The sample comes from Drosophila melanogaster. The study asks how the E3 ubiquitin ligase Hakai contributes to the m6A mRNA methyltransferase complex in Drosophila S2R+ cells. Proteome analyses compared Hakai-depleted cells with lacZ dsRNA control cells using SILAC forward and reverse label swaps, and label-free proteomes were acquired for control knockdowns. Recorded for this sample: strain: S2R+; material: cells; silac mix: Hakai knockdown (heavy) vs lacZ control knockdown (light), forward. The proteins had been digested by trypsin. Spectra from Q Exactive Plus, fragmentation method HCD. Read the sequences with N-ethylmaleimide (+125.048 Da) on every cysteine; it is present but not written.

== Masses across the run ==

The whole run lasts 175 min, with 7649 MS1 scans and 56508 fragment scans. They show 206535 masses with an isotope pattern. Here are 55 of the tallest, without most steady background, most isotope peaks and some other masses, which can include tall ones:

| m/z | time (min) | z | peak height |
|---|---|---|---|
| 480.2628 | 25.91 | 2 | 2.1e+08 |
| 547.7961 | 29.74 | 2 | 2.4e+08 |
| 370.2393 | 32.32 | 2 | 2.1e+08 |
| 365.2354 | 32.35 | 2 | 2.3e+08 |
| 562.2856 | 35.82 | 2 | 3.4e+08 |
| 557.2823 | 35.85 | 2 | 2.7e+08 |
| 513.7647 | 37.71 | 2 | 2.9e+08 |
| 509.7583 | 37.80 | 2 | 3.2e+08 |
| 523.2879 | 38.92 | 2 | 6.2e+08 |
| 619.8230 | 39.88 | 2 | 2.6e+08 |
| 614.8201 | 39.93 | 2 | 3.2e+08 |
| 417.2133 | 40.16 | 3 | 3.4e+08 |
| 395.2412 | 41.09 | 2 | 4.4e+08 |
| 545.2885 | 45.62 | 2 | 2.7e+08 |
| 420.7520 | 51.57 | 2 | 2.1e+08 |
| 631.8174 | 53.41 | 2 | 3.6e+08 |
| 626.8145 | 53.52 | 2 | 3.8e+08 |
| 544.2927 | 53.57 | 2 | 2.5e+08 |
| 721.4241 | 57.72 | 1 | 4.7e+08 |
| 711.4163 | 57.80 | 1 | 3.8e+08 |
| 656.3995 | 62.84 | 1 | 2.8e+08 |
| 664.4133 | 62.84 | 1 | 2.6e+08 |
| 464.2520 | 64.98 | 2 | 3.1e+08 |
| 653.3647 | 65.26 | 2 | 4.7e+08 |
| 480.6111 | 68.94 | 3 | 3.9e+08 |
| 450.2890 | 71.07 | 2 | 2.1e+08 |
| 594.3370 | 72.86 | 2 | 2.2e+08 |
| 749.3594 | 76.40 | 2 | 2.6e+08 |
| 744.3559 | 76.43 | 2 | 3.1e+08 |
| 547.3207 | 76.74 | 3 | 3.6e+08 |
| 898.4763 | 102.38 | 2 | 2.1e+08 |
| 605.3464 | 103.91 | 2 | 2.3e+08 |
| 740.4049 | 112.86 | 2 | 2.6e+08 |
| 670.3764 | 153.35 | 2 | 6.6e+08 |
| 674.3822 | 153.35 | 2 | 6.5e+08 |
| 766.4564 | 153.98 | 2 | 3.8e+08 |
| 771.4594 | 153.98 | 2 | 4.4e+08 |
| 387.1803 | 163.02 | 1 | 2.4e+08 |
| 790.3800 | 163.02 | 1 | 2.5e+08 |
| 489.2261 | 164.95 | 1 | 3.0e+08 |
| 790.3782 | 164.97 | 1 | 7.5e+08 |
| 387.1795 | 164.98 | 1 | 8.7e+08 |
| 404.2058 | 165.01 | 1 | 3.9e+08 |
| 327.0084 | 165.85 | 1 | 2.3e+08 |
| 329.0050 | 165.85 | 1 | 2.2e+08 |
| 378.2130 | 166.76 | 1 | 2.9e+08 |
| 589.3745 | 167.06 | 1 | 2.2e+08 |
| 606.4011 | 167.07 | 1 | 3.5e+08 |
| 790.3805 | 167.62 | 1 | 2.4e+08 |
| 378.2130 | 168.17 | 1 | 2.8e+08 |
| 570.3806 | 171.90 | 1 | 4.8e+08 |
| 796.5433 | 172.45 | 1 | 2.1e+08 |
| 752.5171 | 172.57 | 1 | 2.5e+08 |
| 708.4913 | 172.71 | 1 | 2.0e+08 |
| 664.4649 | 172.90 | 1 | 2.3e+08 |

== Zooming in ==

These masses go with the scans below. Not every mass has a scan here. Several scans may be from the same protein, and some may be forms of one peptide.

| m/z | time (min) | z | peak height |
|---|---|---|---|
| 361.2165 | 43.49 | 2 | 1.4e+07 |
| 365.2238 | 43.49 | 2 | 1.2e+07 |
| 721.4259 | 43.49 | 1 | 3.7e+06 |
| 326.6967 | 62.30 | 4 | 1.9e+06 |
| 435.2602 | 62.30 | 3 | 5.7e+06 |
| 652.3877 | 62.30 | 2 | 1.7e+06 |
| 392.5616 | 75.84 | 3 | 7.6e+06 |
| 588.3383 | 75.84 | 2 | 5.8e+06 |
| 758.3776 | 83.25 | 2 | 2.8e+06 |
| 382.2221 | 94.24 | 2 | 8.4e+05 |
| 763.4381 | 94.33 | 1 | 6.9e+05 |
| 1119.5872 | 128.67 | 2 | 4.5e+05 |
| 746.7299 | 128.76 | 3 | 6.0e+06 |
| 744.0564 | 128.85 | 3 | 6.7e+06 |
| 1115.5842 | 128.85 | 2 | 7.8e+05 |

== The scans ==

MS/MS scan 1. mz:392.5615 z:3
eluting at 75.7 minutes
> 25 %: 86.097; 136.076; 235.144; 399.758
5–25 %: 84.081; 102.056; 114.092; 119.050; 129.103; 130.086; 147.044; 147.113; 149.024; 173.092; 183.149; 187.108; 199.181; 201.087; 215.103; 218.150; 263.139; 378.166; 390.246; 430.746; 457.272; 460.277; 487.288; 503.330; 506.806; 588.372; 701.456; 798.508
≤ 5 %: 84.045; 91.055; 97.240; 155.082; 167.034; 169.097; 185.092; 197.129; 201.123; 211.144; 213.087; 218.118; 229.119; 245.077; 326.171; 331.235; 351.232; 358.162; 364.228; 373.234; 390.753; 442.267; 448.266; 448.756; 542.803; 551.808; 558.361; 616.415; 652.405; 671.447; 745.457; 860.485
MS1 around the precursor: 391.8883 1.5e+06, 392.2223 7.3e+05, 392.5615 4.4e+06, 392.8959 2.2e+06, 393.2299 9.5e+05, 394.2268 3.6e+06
Peptide: YVDPLKEIAK
Assignment confidence: very high
Peak assignments: 84.045 imm. E-H2O, 84.081 imm. K-NH3, 86.097 imm. L/I, 102.056 imm. E, 129.103 y1-H2O+, 130.086 y1-NH3+, 136.076 imm. Y, 147.113 y1+, 183.149 int. PL-CO, 185.092 int. DP-CO, 187.108 int. VD-CO, 201.123 y2-NH3+, 211.144 int. PL, 213.087 int. DP, 215.103 int. VD, 218.150 y2+, 235.144 a2+, 263.139 b2+, 326.171 int. DPL, 331.235 y3+, 351.232 y6++, 378.166 b3+, 390.753 y7-H2O++, 399.758 y7++, 442.267 y4-H2O+, 448.266 y8-H2O++, 448.756 y8-NH3++, 457.272 y8++, 460.277 y4+, 506.806 y9++, 588.372 y5+, 652.405 int. PLKEIA, 701.456 y6+, 798.508 y7+

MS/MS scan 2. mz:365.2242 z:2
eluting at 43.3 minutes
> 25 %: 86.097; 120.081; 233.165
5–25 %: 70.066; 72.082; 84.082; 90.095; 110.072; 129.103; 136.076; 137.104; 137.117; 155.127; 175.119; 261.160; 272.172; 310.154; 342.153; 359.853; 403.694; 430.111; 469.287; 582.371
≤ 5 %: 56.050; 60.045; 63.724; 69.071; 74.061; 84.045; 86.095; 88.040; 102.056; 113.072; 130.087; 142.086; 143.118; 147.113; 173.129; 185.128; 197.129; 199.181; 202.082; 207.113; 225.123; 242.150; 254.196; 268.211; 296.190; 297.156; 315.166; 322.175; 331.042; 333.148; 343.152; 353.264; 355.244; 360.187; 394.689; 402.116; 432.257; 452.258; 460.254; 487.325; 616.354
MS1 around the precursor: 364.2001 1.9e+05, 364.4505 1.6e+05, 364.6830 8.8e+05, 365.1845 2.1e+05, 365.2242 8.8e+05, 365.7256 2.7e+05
Peptide: IFGGSIK(+8)
Assignment confidence: moderate
Peak assignments: 60.045 imm. S, 86.097 imm. L/I, 120.081 imm. F, 137.117 y1-H2O+, 155.127 y1+, 202.082 int. GGS, 233.165 a2+, 261.160 b2+, 268.211 y2+, 315.166 int. GGSI, 355.244 y3+, 452.258 y5-NH3+, 469.287 y5+, 616.354 y6+

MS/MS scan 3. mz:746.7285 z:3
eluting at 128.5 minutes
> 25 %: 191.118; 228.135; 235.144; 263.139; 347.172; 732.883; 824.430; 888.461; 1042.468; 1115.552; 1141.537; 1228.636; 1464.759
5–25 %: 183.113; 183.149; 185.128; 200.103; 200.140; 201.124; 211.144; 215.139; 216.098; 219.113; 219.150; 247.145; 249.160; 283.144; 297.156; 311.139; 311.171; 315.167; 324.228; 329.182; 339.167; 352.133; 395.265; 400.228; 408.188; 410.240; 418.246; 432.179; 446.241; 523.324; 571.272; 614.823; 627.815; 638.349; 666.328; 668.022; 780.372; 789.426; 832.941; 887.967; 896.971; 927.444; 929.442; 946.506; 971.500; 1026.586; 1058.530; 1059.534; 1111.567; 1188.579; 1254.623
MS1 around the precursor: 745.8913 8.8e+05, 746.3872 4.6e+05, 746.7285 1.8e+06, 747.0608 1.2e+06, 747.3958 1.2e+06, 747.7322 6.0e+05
Peptide: FAQVQSLPLIVDFNHESASK(+8)
Assignment confidence: very high
Peak assignments: 183.113 int. SL-H2O, 183.149 int. LP-CO, 191.118 a2+, 200.103 int. AQ, 200.140 int. QV-CO, 201.124 int. SL, 211.144 int. LP, 216.098 int. QS, 219.113 b2+, 228.135 int. QV, 297.156 int. VQS-H2O, 311.171 int. QSL-H2O, 315.167 int. VQS, 324.228 int. LPL, 329.182 int. QSL, 347.172 b3+, 400.228 y4+, 418.246 a4+, 446.241 b4+, 571.272 y10++, 627.815 y11++, 666.328 y6+, 732.883 y13++, 780.372 y7+, 789.426 y14++, 824.430 y15-NH3++, 832.941 y15++, 887.967 y16-H2O++, 888.461 y16-NH3++, 896.971 y16++, 927.444 y8+, 946.506 y17++, 1042.468 y9+, 1141.537 y10+, 1254.623 y11+, 1464.759 y13+

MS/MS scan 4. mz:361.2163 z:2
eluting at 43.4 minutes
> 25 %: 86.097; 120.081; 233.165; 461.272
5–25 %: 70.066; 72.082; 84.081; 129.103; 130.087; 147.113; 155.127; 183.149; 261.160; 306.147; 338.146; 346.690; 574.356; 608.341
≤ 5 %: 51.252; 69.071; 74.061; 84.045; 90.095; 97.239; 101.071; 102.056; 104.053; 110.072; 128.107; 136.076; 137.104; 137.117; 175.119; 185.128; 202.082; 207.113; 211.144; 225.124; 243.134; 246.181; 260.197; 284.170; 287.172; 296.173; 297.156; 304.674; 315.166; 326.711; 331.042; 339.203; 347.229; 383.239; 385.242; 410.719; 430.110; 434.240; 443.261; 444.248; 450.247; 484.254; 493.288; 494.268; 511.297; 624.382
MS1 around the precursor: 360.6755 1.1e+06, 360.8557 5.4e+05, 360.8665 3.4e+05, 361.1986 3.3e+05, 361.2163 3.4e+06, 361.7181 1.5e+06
Peptide: IFGGSIK
Assignment confidence: high
Peak assignments: 84.081 imm. K-NH3, 86.097 imm. L/I, 120.081 imm. F, 129.103 y1-H2O+, 130.087 y1-NH3+, 147.113 y1+, 202.082 int. GGS, 233.165 a2+, 260.197 y2+, 261.160 b2+, 304.674 y6++, 315.166 int. GGSI, 347.229 y3+, 443.261 y5-H2O+, 444.248 y5-NH3+, 461.272 y5+, 608.341 y6+

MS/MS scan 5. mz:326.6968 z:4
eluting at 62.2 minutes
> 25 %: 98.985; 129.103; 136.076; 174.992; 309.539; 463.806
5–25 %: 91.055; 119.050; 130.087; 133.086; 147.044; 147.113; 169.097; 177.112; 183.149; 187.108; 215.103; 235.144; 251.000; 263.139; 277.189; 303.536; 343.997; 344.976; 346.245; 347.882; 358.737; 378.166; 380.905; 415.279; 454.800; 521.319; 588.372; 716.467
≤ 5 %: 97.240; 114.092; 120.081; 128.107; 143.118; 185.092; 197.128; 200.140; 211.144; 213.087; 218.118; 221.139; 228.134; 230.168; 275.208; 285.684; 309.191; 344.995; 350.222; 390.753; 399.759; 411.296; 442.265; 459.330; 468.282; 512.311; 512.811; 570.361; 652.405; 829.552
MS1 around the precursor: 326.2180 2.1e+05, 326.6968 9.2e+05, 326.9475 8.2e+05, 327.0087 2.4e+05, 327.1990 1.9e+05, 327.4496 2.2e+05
Against scan 1, this peptide measures about 128.10 Da heavier. The peaks in common include that scan's b2+, b3+ and y1+. Shifted by that mass: that scan's y2+ to 346.245 (y3+ here), y3+ to 459.330 (y4+ here), y4+ to 588.372 (y5+ here), y5+ to 716.467 (y6+ here), y6+ to 829.552 (y7+ here).
Peptide: YVDPLKEIAKK
Assignment confidence: very high
Peak assignments: 129.103 y1-H2O+, 130.087 y1-NH3+, 136.076 imm. Y, 147.113 y1+, 183.149 int. PL-CO, 185.092 int. DP-CO, 187.108 int. VD-CO, 200.140 int. AK, 211.144 int. PL, 213.087 int. DP, 215.103 int. VD, 230.168 y4++, 235.144 a2+, 263.139 b2+, 275.208 y2+, 277.189 y7+++, 285.684 y5-H2O++, 309.539 y8+++, 346.245 y3+, 347.882 y9+++, 350.222 y6-NH3++, 358.737 y6++, 378.166 b3+, 380.905 y10+++, 415.279 y7++, 442.265 int. KEIA, 454.800 y8-H2O++, 459.330 y4+, 463.806 y8++, 468.282 int. PLKE, 512.311 y9-H2O++, 512.811 y9-NH3++, 521.319 y9++, 570.361 y5-H2O+, 588.372 y5+, 652.405 int. PLKEIA, 716.467 y6+, 829.552 y7+

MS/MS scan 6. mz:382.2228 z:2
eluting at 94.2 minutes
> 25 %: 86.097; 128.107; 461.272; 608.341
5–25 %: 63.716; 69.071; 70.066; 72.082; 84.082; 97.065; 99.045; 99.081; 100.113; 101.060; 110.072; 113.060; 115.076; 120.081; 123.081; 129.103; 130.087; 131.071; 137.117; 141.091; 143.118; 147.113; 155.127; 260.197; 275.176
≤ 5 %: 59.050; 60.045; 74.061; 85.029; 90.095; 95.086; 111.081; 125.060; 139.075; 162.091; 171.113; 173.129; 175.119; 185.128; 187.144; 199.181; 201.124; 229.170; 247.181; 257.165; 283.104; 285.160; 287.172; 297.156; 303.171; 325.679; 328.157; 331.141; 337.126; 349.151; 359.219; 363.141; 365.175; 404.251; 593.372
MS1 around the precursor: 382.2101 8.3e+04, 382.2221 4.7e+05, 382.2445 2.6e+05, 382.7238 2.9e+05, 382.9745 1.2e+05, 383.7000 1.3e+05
Relative to scan 4, this peptide measures about 42.01 Da heavier. Shared peaks include that scan's y1+, y2+, y5+ and y6+. Moved by the same mass: scan 4's b2+ to 303.171.
Peptide: (ac)-IFGGSIK
Assignment confidence: high
Peak assignments: 60.045 imm. S, 84.082 imm. K-NH3, 86.097 imm. L/I, 120.081 imm. F, 128.107 a1+, 129.103 y1-H2O+, 130.087 y1-NH3+, 147.113 y1+, 173.129 int. SI-CO, 201.124 int. SI, 260.197 y2+, 275.176 a2+, 285.160 b2-H2O+, 303.171 b2+, 349.151 int. FGGS, 404.251 y4+, 461.272 y5+, 608.341 y6+

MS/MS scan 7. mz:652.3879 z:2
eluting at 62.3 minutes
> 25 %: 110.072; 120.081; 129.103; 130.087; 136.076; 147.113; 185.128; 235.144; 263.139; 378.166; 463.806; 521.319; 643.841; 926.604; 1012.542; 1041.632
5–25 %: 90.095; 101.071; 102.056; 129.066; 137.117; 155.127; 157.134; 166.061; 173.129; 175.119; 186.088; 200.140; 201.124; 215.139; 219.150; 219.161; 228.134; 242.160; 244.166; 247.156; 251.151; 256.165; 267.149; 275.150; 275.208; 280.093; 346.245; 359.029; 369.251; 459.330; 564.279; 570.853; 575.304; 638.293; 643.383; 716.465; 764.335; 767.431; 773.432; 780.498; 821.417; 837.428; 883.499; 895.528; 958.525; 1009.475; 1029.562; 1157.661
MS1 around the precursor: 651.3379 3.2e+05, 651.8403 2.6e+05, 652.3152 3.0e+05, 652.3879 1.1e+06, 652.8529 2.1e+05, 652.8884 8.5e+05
The same neutral mass as scan 5, at another charge and at about the same time. Shared peaks include scan 5's b3+, y1+, y2+, y3+, y4+, y6+, y8++ and y9++.
Peptide: YVDPLKEIAKK
Assignment confidence: very high
Peak assignments: 102.056 imm. E, 129.103 y1-H2O+, 130.087 y1-NH3+, 136.076 imm. Y, 147.113 y1+, 157.134 int. IA-CO, 185.128 int. IA, 200.140 int. AK, 235.144 a2+, 263.139 b2+, 275.208 y2+, 346.245 y3+, 378.166 b3+, 459.330 y4+, 463.806 y8++, 521.319 y9++, 570.853 y10++, 643.383 precursor-H2O++, 716.465 y6+, 926.604 y8+, 958.525 b8+, 1012.542 b9-NH3+, 1029.562 b9+, 1041.632 y9+, 1157.661 b10+

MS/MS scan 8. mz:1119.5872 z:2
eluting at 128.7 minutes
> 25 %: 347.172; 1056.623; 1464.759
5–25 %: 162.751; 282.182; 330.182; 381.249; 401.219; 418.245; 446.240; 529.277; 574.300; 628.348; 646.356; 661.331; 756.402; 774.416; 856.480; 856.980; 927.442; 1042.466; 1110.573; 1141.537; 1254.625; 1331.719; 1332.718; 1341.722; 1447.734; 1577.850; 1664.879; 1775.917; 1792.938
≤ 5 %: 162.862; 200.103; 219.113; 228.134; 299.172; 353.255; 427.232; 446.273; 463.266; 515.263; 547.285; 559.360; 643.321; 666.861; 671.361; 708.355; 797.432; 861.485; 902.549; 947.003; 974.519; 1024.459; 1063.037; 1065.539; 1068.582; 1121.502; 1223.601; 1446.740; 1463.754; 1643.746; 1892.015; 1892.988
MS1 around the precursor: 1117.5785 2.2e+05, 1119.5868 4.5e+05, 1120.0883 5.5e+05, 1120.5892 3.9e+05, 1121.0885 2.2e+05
The same neutral mass as scan 3, at another charge and at about the same time. The peaks in common include scan 3's b2+, b3+, b4+, y8+, y9+, y10+, y11+ and y13+.
Peptide: FAQVQSLPLIVDFNHESASK(+8)
Assignment confidence: very high
Peak assignments: 200.103 int. AQ, 219.113 b2+, 228.134 int. QV, 299.172 int. AQV, 347.172 b3+, 418.245 a4+, 427.232 int. AQVQ, 446.240 b4+, 529.277 y5+, 574.300 b5+, 643.321 b6-H2O+, 661.331 b6+, 756.402 b7-H2O+, 774.416 b7+, 927.442 y8+, 1024.459 y9-H2O+, 1042.466 y9+, 1110.573 precursor-H2O++, 1141.537 y10+, 1254.625 y11+, 1446.740 y13-H2O+, 1447.734 y13-NH3+, 1464.759 y13+, 1577.850 y14+, 1664.879 y15+, 1775.917 y16-NH3+, 1792.938 y16+, 1892.015 y17+

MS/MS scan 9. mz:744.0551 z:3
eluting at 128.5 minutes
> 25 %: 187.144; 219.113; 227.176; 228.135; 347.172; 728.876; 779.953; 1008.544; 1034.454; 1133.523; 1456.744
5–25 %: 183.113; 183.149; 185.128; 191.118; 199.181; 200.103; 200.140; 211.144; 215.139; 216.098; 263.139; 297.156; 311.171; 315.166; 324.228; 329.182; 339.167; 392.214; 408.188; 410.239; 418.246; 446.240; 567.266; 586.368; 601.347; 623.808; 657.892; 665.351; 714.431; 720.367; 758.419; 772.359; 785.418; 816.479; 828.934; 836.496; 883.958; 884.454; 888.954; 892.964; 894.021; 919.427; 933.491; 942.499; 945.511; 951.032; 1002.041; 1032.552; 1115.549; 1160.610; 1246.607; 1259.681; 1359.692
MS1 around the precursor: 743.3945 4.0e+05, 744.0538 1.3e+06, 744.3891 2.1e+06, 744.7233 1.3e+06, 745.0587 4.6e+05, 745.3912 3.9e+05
Relative to scan 8, the neutral mass is about 8.02 Da lighter. Shared peaks include that scan's b2+, b3+ and b4+. Moved by the same mass: that scan's y8+ to 919.427, y9+ to 1034.454, y10+ to 1133.523, y11+ to 1246.607, y13+ to 1456.744.
Peptide: FAQVQSLPLIVDFNHESASK
Assignment confidence: very high
Peak assignments: 183.149 int. LP-CO, 191.118 a2+, 199.181 int. LI-CO, 200.103 int. AQ, 200.140 int. QV-CO, 211.144 int. LP, 216.098 int. QS, 219.113 b2+, 227.176 int. LI, 228.135 int. QV, 297.156 int. VQS-H2O, 311.171 int. QSL-H2O, 315.166 int. VQS, 324.228 int. LPL, 329.182 int. QSL, 347.172 b3+, 392.214 y4+, 418.246 a4+, 446.240 b4+, 567.266 y10++, 623.808 y11++, 720.367 y13-NH3++, 728.876 y13++, 772.359 y7+, 785.418 y14++, 828.934 y15++, 883.958 y16-H2O++, 884.454 y16-NH3++, 892.964 y16++, 919.427 y8+, 933.491 y17-H2O++, 942.499 y17++, 1034.454 y9+, 1133.523 y10+, 1246.607 y11+, 1359.692 y12+, 1456.744 y13+

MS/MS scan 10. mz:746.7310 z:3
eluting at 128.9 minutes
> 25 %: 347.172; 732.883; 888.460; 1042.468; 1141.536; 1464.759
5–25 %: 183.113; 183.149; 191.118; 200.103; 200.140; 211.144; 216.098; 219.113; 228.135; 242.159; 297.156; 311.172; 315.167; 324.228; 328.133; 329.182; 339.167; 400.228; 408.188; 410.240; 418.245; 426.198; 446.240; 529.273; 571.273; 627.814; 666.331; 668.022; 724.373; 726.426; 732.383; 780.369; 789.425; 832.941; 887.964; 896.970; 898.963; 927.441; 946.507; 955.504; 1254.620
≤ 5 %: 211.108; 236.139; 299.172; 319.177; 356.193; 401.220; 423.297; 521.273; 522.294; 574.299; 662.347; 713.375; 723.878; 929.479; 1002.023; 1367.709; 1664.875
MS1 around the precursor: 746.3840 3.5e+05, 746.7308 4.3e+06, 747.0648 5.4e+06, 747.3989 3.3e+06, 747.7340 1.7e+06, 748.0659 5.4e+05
The same precursor as scan 3 and at about the same time. Shared peaks include that scan's y11+, y11++, y13+, y13++, y14++, y15++, y16++ and y17++.
Peptide: FAQVQSLPLIVDFNHESASK(+8)
Assignment confidence: very high
Peak assignments: 183.149 int. LP-CO, 191.118 a2+, 200.103 int. AQ, 200.140 int. QV-CO, 211.144 int. LP, 216.098 int. QS, 219.113 b2+, 228.135 int. QV, 242.159 y2+, 297.156 int. VQS-H2O, 299.172 int. AQV, 311.172 int. QSL-H2O, 315.167 int. VQS, 319.177 a3+, 324.228 int. LPL, 329.182 int. QSL, 347.172 b3+, 356.193 int. QVQ, 400.228 y4+, 418.245 a4+, 423.297 int. PLIV, 446.240 b4+, 529.273 y5+, 571.273 y10++, 574.299 b5+, 627.814 y11++, 666.331 y6+, 723.878 y13-H2O++, 724.373 y13-NH3++, 732.883 y13++, 780.369 y7+, 789.425 y14++, 832.941 y15++, 887.964 y16-H2O++, 888.460 y16-NH3++, 896.970 y16++, 927.441 y8+, 946.507 y17++, 1002.023 y18-NH3++, 1042.468 y9+, 1141.536 y10+, 1254.620 y11+, 1367.709 y12+, 1464.759 y13+, 1664.875 y15+

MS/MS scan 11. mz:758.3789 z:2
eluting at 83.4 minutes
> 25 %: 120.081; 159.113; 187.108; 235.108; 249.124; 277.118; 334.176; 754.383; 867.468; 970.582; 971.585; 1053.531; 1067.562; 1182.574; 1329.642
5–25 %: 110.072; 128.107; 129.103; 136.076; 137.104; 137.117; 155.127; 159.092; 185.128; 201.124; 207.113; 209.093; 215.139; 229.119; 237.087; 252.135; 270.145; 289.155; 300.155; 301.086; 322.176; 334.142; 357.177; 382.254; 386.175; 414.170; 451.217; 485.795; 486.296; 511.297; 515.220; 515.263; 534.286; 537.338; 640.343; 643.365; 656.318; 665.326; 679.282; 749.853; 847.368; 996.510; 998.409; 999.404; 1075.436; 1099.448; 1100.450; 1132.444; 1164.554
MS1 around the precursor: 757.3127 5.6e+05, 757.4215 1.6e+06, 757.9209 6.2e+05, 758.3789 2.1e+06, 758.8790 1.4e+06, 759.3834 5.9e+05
Peptide: SVFEGELNEENLK(+8)
Assignment confidence: very high
Peak assignments: 120.081 imm. F, 137.117 y1-H2O+, 155.127 y1+, 159.113 a2+, 187.108 b2+, 249.124 int. FE-CO, 277.118 int. FE, 300.155 int. GEL, 334.142 int. FEG, 334.176 b3+, 357.177 int. ELN, 382.254 y3+, 511.297 y4+, 640.343 y5+, 656.318 y11-H2O++, 665.326 y11++, 754.383 y6+, 867.468 y7+, 996.510 y8+, 1053.531 y9+, 1164.554 y10-H2O+, 1182.574 y10+, 1329.642 y11+

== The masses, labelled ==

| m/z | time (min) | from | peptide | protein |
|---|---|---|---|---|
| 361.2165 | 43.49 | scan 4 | IFGGSIK | Pdi |
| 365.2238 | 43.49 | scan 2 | IFGGSIK(+8) (uncertain) | Pdi, if the peptide is right |
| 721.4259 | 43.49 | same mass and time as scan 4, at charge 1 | IFGGSIK | Pdi |
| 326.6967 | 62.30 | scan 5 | YVDPLKEIAKK | Pdi |
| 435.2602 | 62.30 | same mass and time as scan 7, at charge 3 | YVDPLKEIAKK | Pdi |
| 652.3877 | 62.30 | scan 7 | YVDPLKEIAKK | Pdi |
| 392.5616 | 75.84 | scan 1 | YVDPLKEIAK | Pdi |
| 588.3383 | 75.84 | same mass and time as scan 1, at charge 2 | YVDPLKEIAK | Pdi |
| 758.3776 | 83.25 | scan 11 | SVFEGELNEENLK(+8) | Pdi |
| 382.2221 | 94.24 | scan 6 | (ac)-IFGGSIK | Pdi |
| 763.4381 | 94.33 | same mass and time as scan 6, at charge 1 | (ac)-IFGGSIK | Pdi |
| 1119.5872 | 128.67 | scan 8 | FAQVQSLPLIVDFNHESASK(+8) | Pdi |
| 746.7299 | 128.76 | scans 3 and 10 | FAQVQSLPLIVDFNHESASK(+8) | Pdi |
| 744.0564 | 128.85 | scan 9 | FAQVQSLPLIVDFNHESASK | Pdi |
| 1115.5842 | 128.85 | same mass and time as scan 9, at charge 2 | FAQVQSLPLIVDFNHESASK | Pdi |

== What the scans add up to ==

- Scans 1, 3, 4, 5, 6, 7, 8, 9, 10 and 11: 5 peptides of Protein disulfide-isomerase (Pdi, P54399). These scans cover residues 214-226, 228-254 and 271-281 of its 496 residues. Scan 2 may belong here too.